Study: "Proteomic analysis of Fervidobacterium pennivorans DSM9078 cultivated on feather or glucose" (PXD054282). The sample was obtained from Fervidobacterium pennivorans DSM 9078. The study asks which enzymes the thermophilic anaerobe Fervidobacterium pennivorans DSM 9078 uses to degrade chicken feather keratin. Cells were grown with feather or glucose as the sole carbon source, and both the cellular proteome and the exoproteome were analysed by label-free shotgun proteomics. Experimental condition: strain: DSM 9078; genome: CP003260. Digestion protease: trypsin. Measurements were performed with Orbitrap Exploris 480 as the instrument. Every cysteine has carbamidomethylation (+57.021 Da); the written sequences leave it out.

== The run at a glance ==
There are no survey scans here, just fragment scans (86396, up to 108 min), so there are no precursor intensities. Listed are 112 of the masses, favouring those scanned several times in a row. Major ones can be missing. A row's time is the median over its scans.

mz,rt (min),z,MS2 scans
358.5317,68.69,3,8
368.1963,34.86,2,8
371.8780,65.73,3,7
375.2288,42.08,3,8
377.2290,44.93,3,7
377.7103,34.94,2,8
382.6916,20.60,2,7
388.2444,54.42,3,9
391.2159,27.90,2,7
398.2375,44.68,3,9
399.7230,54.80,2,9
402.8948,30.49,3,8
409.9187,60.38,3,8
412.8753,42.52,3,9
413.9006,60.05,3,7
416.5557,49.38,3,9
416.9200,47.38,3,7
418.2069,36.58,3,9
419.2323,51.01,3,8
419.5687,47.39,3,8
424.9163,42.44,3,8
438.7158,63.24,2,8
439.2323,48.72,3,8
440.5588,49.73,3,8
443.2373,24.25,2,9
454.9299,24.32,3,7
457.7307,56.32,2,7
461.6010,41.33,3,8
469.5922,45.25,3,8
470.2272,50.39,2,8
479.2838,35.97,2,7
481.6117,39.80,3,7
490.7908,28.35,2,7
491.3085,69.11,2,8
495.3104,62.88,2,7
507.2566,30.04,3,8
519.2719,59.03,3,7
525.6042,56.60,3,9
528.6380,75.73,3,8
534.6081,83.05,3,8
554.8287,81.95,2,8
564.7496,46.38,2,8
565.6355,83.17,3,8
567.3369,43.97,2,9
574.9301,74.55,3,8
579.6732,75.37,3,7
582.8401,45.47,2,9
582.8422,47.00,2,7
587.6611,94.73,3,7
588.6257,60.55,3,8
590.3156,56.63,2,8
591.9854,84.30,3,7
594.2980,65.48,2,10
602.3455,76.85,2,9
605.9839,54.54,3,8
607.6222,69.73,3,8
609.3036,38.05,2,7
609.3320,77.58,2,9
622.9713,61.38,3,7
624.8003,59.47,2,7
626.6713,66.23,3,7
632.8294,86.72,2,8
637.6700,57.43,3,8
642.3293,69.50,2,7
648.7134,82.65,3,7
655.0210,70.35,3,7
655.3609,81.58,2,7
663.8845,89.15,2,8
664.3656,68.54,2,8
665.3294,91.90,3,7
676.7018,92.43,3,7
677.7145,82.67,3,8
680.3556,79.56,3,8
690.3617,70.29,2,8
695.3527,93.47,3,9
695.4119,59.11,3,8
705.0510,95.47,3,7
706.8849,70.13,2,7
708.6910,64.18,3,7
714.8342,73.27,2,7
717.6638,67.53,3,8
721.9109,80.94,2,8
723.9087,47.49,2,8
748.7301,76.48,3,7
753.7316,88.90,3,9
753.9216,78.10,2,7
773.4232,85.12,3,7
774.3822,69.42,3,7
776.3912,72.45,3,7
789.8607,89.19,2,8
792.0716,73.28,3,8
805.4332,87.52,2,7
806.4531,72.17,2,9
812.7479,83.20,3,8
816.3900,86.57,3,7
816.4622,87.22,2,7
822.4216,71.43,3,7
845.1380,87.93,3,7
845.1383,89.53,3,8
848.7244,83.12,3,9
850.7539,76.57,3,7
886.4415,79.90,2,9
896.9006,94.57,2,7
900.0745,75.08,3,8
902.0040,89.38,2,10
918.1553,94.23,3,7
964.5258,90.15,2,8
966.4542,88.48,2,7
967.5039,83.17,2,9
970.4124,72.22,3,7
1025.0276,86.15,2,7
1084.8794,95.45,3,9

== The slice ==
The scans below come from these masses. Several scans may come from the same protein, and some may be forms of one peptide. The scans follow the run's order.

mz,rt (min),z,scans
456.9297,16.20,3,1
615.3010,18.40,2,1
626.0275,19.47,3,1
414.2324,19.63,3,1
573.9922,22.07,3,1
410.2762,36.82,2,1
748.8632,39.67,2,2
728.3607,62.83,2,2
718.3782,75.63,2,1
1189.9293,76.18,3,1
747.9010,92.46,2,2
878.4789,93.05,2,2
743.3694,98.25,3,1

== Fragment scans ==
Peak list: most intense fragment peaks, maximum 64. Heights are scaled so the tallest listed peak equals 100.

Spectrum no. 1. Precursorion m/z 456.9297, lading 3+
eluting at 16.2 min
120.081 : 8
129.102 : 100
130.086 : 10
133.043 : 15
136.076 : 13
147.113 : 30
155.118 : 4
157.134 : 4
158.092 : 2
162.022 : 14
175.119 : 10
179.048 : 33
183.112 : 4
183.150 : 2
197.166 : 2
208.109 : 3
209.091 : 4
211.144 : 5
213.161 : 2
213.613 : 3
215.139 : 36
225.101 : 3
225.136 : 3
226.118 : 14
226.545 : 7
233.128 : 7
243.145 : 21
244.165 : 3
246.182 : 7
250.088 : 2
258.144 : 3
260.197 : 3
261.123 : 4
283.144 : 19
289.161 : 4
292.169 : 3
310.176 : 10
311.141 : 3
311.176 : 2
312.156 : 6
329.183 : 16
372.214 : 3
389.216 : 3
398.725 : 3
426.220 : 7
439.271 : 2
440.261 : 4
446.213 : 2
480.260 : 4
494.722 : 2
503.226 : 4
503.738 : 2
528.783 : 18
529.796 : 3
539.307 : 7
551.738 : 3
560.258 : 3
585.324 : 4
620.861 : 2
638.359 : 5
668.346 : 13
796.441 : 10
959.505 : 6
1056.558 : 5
Peak assignments:
175.119  y1 +R
289.161  y2 +N
426.220  y3 +H
213.613  y3++
539.307  y4 +I
668.346  y5 +E
796.441  y6 +K
398.725  y6++
959.505  y7 +Y
480.260  y7++
1056.558  y8 +P
528.783  y8++
585.324  y9++ +L
158.092  y1-NH3
183.112  b2-NH3
389.216  internal PYK
136.076  Y immonium
Top candidate: KALPYKEIHNR
Estimated confidence: 0.99
Protein: Ribosomal RNA small subunit methyltransferase H (rsmH, H9UF14)

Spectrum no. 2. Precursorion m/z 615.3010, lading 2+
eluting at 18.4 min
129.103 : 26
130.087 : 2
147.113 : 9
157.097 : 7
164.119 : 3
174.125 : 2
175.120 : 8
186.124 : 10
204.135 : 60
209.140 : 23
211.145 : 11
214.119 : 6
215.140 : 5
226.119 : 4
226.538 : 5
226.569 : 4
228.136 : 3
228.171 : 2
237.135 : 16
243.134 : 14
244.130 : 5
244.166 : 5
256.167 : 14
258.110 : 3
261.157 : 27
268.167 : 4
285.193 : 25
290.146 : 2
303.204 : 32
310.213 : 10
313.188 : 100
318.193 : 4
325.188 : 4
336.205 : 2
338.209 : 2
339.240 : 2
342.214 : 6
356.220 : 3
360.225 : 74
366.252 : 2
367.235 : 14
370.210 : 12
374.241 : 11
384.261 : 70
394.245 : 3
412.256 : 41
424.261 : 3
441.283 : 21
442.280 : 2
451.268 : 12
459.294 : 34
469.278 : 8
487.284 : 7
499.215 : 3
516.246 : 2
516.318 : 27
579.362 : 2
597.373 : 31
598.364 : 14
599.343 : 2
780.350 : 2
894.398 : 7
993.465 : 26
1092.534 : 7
Peak assignments:
175.120  y1 +R
290.146  y2 +D
516.246  y4 +PE
780.350  y6 +TY
894.398  y7 +N
993.465  y8 +V
1092.534  y9 +V
237.135  b2 +HV
336.205  b3 +V
499.215  y4-NH3
318.193  b3-H2O
209.140  a2
Top candidate: HVVNTYPEDR
Estimated confidence: 0.90
Protein: Ribosomal RNA small subunit methyltransferase H (rsmH, H9UF14)

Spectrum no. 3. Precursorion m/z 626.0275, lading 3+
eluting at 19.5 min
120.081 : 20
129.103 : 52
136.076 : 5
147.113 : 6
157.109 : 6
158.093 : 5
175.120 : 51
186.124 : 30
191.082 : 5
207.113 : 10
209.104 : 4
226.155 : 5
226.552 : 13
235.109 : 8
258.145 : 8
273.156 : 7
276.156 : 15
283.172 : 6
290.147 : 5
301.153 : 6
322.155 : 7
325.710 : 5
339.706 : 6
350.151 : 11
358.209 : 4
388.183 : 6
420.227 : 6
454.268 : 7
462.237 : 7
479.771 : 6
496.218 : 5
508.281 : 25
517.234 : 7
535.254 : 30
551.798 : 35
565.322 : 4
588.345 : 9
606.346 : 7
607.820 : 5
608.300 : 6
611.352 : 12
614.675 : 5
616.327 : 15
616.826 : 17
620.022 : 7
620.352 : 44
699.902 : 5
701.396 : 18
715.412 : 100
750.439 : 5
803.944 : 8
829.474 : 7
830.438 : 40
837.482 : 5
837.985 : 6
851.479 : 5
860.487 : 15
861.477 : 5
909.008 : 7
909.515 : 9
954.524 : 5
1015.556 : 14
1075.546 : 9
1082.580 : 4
Peak assignments:
175.120  y1 +R
701.396  y6
699.902  y12++
803.944  y14++ +AH
860.487  y15++ +I
565.322  b5
339.706  b6++ +I
588.345  b10++
750.439  b13++ +PIN
851.479  b15++ +TT
157.109  y1-H2O
158.093  y1-NH3
954.524  y8-NH3
1082.580  y9-NH3
620.022  precursor-H2O+++
620.352  precursor-NH3+++
Top candidate: RIAHSIVQNRPINTTR
Estimated confidence: 0.99
Protein: Ribosomal RNA small subunit methyltransferase H (rsmH, H9UF14)

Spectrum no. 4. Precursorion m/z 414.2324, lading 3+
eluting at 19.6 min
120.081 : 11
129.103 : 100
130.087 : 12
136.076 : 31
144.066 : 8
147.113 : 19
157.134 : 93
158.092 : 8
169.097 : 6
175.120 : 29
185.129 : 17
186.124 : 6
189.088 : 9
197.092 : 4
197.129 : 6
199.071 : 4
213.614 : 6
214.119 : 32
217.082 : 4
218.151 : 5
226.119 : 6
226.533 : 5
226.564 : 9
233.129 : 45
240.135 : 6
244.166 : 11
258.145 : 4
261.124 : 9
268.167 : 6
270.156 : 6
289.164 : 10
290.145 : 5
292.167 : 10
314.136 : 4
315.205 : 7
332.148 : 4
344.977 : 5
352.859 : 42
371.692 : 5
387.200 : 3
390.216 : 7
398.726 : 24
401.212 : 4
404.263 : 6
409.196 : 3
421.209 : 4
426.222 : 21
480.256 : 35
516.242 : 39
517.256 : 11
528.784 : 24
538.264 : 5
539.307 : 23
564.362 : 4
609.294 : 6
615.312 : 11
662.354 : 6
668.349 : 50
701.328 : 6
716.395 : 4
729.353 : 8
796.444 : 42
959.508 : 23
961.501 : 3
Against scan 1, the neutral mass is about 128.09 Da lighter. The peaks in common include that scan's y3++, y4, y5, y6, y6++, y7, y7++ and y8++.
Peak assignments:
175.120  y1 +R
289.164  y2 +N
426.222  y3 +H
213.614  y3++
539.307  y4 +I
270.156  y4++
668.349  y5 +E
796.444  y6 +K
398.726  y6++
959.508  y7 +Y
480.256  y7++
528.784  y8++ +P
352.859  y8+++
185.129  b2 +AL
158.092  y1-NH3
409.196  y3-NH3
390.216  y6-NH3++
157.134  a2
233.129  internal PY-CO
240.135  internal KE-H2O
258.145  internal KE
261.124  internal PY
292.167  internal YK
421.209  internal YKE
136.076  Y immonium
Top candidate: ALPYKEIHNR
Estimated confidence: 0.99
Protein: Ribosomal RNA small subunit methyltransferase H (rsmH, H9UF14)

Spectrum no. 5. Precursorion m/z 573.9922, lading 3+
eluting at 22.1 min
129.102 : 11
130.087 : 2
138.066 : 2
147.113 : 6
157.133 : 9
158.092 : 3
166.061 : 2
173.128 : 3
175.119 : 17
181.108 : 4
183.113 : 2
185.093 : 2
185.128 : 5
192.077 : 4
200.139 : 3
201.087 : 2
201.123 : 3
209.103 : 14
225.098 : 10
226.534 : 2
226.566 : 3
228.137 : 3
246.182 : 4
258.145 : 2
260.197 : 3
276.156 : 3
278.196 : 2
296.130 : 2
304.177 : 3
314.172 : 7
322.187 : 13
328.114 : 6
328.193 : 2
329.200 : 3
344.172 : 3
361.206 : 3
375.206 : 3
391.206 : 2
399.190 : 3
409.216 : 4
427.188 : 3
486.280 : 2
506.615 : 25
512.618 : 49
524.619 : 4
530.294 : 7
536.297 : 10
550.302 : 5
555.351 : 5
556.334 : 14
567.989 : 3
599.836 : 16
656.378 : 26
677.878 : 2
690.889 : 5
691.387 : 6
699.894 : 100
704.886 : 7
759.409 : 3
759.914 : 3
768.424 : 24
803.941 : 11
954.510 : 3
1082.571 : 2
Against scan 3, this peptide measures about 156.11 Da lighter. Shared peaks include that scan's y1, y12++ and y14++. Shifted by that mass: that scan's b5 to 409.216 (b4 here).
Peak assignments:
175.119  y1 +R
550.302  y9++
599.836  y10++ +V
656.378  y11++ +I
699.894  y12++ +S
768.424  y13++ +H
512.618  y13+++
803.941  y14++ +A
536.297  y14+++
185.128  b2 +IA
322.187  b3 +H
409.216  b4 +S
158.092  y1-NH3
954.510  y8-NH3
1082.571  y9-NH3
690.889  y12-H2O++
691.387  y12-NH3++
759.914  y13-NH3++
304.177  b3-H2O
391.206  b4-H2O
157.133  a2
567.989  precursor-H2O+++
173.128  internal SI-CO
181.108  internal AH-CO
183.113  internal SI-H2O
200.139  internal VQ-CO
201.123  internal SI
209.103  internal AH
225.098  internal HS
228.137  internal VQ
Top candidate: IAHSIVQNRPINTTR
Estimated confidence: 0.99
Protein: Ribosomal RNA small subunit methyltransferase H (rsmH, H9UF14)

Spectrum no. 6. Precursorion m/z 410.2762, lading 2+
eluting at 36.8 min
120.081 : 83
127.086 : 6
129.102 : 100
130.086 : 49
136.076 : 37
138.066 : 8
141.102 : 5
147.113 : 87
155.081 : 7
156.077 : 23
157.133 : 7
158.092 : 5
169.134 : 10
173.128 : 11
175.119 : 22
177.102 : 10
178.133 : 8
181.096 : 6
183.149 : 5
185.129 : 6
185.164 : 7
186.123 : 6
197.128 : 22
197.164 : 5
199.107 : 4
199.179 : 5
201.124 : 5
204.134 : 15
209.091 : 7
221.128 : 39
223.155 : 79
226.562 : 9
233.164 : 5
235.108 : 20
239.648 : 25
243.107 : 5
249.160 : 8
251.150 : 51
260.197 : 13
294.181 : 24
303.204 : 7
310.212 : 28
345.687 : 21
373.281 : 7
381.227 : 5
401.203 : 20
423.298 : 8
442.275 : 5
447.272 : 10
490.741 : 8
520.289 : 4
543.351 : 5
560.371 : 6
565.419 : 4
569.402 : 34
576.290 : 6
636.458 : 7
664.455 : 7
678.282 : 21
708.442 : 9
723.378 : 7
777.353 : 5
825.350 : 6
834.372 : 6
Peak assignments:
147.113  y1 +K
260.197  y2 +L
373.281  y3 +L
569.402  y5 +PV
251.150  b2 +HI
447.272  b4 +PV
129.102  y1-H2O
130.086  y1-NH3
223.155  a2
310.212  internal IPV
423.298  internal IPVL
Top candidate: HIPVLLK
Estimated confidence: 0.85
Protein: Ribosomal RNA small subunit methyltransferase H (rsmH, H9UF14)

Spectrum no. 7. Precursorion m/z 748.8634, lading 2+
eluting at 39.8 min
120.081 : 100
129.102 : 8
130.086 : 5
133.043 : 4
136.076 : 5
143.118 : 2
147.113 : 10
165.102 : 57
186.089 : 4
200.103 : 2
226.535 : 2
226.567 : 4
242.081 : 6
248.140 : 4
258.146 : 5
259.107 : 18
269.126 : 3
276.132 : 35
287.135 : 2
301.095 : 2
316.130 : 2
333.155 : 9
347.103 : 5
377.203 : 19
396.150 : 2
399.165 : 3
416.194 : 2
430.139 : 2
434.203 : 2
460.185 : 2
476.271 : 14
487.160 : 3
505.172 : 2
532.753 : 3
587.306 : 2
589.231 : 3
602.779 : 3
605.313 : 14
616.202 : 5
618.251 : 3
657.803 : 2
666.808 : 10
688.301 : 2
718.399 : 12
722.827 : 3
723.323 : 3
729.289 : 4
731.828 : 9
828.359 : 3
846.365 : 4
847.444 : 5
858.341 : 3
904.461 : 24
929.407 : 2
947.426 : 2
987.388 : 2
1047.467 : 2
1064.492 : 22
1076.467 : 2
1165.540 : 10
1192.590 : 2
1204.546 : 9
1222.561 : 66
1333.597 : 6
Peak assignments: nothing assigned
Top candidate: no peptide assigned
Seems to contain ions of: FQGTCGEIEVTEK (2+, m/z 749.35): y1 147.113, b2 276.132, b3 333.155, y3 377.203, b4 434.203, y4 476.271, y5 605.313, y6 718.399, y7 847.444, y8 904.461, y9 1064.492, y10 1165.540, y11 1222.561

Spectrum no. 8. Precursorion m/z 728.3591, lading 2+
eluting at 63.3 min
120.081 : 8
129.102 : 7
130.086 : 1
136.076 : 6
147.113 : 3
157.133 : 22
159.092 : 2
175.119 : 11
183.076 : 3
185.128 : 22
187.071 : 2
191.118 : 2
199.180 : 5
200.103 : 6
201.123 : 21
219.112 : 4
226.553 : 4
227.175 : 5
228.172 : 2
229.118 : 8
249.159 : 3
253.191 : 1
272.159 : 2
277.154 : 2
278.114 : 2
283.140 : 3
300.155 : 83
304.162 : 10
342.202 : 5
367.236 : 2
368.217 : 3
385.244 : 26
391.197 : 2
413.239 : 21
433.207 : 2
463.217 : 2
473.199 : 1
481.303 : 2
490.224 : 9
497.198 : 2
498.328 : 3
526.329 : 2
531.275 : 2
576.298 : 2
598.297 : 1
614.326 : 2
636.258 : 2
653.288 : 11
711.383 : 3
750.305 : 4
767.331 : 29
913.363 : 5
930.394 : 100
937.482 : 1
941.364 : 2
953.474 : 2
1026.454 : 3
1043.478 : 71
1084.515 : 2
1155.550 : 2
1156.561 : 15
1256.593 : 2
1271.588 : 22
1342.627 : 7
Peak assignments:
175.119  y1 +R
304.162  y2 +E
433.207  y3 +E
490.224  y4 +G
653.288  y5 +Y
767.331  y6 +N
930.394  y7 +Y
1043.478  y8 +I
1156.561  y9 +I
1271.588  y10 +D
1342.627  y11 +A
185.128  b2 +LA
300.155  b3 +D
413.239  b4 +I
473.199  y4-NH3
636.258  y5-NH3
750.305  y6-NH3
913.363  y7-NH3
1026.454  y8-NH3
157.133  a2
272.159  a3
385.244  a4
187.071  internal AD
199.180  internal II-CO
201.123  internal DI-CO
227.175  internal II
229.118  internal DI
249.159  internal IY-CO
277.154  internal IY
278.114  internal YN
342.202  internal DII
391.197  internal IYN
136.076  Y immonium
Top candidate: LADIIYNYGEER
Estimated confidence: 0.99
Protein: Ribosomal RNA small subunit methyltransferase H (rsmH, H9UF14)

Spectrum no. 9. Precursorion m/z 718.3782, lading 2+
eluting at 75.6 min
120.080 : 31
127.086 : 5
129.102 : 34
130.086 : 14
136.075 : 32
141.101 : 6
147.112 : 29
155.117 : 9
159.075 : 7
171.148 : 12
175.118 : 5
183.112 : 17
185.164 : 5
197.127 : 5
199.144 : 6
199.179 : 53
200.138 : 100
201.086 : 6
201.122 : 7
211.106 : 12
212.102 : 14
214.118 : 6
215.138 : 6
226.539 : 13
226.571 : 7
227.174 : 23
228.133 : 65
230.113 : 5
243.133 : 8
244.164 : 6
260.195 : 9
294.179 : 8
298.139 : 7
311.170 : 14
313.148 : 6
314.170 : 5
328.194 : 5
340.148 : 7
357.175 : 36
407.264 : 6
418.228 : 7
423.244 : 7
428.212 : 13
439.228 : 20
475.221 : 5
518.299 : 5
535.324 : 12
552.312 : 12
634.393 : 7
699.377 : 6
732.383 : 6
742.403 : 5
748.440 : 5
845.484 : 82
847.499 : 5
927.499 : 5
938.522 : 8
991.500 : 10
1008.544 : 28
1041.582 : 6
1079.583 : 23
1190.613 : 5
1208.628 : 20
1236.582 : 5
Peak assignments:
147.112  y1 +K
294.179  y2 +F
407.264  y3 +L
535.324  y4 +Q
634.393  y5 +V
748.440  y6 +N
845.484  y7 +P
423.244  y7++
1008.544  y8 +Y
1079.583  y9 +A
1208.628  y10 +E
228.133  b2 +NL
357.175  b3 +E
428.212  b4 +A
129.102  y1-H2O
130.086  y1-NH3
518.299  y4-NH3
1190.613  y10-H2O
211.106  b2-NH3
340.148  b3-NH3
200.138  a2
201.086  internal EA
212.102  internal PN
214.118  internal NV
215.138  internal LE-CO
243.133  internal LE
311.170  internal PNV
314.170  internal LEA
439.228  internal PNVQ
552.312  internal PNVQL
699.377  internal PNVQLF
120.080  F immonium
136.075  Y immonium
Top candidate: NLEAYPNVQLFK
Estimated confidence: 0.90
Protein: Ribosomal RNA small subunit methyltransferase H (rsmH, H9UF14)

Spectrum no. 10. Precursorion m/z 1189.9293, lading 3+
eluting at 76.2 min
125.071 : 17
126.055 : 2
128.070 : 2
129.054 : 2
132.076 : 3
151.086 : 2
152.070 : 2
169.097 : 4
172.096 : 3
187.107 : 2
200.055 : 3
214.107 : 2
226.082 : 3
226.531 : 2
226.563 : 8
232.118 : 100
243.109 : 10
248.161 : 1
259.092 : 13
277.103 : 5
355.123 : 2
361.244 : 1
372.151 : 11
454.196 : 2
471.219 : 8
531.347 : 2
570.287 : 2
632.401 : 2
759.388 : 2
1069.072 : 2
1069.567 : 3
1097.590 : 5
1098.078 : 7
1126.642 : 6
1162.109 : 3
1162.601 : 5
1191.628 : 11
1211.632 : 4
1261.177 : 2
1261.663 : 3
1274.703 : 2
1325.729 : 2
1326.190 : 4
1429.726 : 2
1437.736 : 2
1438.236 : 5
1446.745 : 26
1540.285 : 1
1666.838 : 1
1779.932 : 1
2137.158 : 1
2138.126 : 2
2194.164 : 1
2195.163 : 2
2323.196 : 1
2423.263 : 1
Peak assignments: nothing assigned
Top candidate: unknown

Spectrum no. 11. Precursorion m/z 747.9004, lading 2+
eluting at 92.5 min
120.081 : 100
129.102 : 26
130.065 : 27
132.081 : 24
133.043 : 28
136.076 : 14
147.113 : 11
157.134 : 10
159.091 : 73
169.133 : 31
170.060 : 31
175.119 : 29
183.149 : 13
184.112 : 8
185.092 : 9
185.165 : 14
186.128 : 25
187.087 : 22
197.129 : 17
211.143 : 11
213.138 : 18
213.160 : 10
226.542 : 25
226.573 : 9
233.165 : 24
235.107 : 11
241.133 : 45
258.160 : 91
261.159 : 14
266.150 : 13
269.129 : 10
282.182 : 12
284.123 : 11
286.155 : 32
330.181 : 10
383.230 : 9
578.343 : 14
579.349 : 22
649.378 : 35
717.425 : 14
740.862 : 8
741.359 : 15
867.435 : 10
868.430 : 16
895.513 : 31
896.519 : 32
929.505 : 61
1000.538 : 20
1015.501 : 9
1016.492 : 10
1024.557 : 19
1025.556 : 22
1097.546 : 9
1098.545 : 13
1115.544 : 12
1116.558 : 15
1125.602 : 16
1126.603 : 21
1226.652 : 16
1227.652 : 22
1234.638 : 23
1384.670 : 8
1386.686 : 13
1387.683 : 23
Peak assignments:
175.119  y1 +R
717.425  y7
929.505  y9 +PD
1000.538  y10 +A
1234.638  y12 +SF
261.159  b2 +FL
330.181  b3-H2O
233.165  a2
284.123  internal APD
120.081  F immonium
Top candidate: FLSFAPDLLTTGGR
Estimated confidence: 0.90
Protein: Ribosomal RNA small subunit methyltransferase H (rsmH, H9UF14)

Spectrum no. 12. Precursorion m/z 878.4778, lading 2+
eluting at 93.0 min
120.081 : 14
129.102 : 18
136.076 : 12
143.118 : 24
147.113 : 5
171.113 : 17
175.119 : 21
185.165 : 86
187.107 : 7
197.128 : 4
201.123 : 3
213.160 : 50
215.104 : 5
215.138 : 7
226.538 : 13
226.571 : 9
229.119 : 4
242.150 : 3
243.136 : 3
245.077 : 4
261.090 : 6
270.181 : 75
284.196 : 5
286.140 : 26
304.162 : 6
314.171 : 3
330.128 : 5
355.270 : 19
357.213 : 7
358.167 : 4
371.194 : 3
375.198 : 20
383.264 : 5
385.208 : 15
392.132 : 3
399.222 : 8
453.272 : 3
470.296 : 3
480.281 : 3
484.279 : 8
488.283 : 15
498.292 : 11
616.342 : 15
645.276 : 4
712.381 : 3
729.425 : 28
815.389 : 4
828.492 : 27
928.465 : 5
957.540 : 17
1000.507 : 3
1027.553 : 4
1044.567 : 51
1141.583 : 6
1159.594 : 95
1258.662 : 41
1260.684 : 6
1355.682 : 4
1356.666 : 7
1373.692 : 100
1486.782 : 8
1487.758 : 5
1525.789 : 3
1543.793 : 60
Peak assignments:
175.119  y1 +R
304.162  y2 +E
375.198  y3 +A
488.283  y4 +I
616.342  y5 +Q
729.425  y6 +L
828.492  y7 +V
957.540  y8 +E
1044.567  y9 +S
1159.594  y10 +D
1258.662  y11 +V
1373.692  y12 +D
1486.782  y13 +I
1543.793  y14 +G
213.160  b2 +VI
270.181  b3 +G
383.264  b4 +I
498.292  b5 +D
712.381  b7 +VD
928.465  b9 +SE
1141.583  y10-H2O
1355.682  y12-H2O
1356.666  y12-NH3
1525.789  y14-H2O
480.281  b5-H2O
185.165  a2
355.270  a4
470.296  a5
143.118  internal IG-CO
171.113  internal IG
187.107  internal DV-CO
201.123  internal ID-CO
215.104  internal DV
229.119  internal ID
242.150  internal LQ
284.196  internal IGI
286.140  internal GID
314.171  internal IAE
330.128  internal DVD
385.208  internal GIDV
399.222  internal IGID
Top candidate: VIGIDVDSEVLQIAER
Estimated confidence: 0.99
Protein: Ribosomal RNA small subunit methyltransferase H (rsmH, H9UF14)

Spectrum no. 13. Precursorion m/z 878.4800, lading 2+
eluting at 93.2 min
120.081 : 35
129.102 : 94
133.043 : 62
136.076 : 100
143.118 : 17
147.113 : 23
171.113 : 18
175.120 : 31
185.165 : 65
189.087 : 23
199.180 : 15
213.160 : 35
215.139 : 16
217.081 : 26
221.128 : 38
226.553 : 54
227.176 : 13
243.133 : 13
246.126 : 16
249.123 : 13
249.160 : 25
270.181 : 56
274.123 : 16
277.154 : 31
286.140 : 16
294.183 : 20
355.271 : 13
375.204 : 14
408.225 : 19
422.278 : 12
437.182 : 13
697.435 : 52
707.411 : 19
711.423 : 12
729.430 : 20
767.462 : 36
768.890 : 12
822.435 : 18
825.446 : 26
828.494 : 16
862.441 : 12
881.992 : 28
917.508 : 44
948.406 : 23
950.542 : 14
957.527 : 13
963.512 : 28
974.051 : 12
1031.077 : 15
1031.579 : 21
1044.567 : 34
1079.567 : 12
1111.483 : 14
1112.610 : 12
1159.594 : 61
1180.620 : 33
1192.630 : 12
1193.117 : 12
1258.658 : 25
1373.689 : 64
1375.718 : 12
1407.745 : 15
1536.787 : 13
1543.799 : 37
The same precursor as scan 12 and at about the same time. Recurring here: scan 12's y6, y7, y8, y9, y10, y11, y12 and y14.
Peak assignments:
175.120  y1 +R
729.430  y6
828.494  y7 +V
957.527  y8 +E
1044.567  y9 +S
1159.594  y10 +D
1258.658  y11 +V
1373.689  y12 +D
1543.799  y14 +GI
213.160  b2 +VI
270.181  b3 +G
711.423  y6-H2O
185.165  a2
286.140  internal GID
Top candidate: VIGIDVDSEVLQIAER
Estimated confidence: 0.99
Protein: Ribosomal RNA small subunit methyltransferase H (rsmH, H9UF14)

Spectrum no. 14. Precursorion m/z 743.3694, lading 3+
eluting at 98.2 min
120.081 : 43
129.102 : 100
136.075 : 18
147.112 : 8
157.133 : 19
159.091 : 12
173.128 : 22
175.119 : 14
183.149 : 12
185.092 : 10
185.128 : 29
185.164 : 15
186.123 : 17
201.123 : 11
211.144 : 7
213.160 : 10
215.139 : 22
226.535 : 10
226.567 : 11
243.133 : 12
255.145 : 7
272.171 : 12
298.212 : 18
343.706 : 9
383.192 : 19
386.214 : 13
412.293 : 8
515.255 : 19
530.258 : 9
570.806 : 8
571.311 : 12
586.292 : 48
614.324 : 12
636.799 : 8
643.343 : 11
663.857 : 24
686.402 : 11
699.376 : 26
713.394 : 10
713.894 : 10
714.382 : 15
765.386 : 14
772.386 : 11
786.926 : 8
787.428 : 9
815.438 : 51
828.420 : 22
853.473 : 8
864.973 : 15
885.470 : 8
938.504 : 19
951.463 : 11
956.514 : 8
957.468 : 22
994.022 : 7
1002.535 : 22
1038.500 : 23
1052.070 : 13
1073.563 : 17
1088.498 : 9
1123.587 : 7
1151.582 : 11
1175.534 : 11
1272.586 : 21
Peak assignments:
175.119  y1 +R
272.171  y2 +P
386.214  y3 +N
515.255  y4 +E
586.292  y5 +A
699.376  y6 +I
828.420  y7 +E
957.468  y8 +E
1088.498  y9 +M
1175.534  y10 +S
1272.586  y11 +P
636.799  y11++
243.133  b2 +LE
772.386  b7
885.470  b8 +I
956.514  b9 +A
255.145  y2-NH3
938.504  b9-H2O
215.139  a2
383.192  internal PLGD
530.258  internal PLGDF
643.343  internal PLGDFI
120.081  F immonium
Top candidate: LEPLGDFIAPSMEEIAENPR
Estimated confidence: 0.99
Protein: Ribosomal RNA small subunit methyltransferase H (rsmH, H9UF14)

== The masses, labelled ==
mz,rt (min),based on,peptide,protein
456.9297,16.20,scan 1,KALPYKEIHNR,rsmH
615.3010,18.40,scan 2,HVVNTYPEDR,rsmH
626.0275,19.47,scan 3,RIAHSIVQNRPINTTR,rsmH
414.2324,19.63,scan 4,ALPYKEIHNR,rsmH
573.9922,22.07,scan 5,IAHSIVQNRPINTTR,rsmH
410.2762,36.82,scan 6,HIPVLLK,rsmH
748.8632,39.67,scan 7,unlabelled,-
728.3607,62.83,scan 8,LADIIYNYGEER,rsmH
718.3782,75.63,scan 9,NLEAYPNVQLFK,rsmH
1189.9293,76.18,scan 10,unlabelled,-
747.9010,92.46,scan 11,FLSFAPDLLTTGGR,rsmH
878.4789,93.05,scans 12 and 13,VIGIDVDSEVLQIAER,rsmH
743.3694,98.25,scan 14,LEPLGDFIAPSMEEIAENPR,rsmH

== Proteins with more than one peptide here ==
- Scans 1, 2, 3, 4, 5, 6, 8, 9, 11, 12, 13 and 14: 11 peptides of Ribosomal RNA small subunit methyltransferase H (rsmH, H9UF14). These scans cover residues 9-15, 54-81, 142-163, 167-182, 190-200, 226-239 and 263-282 of its 294 residues.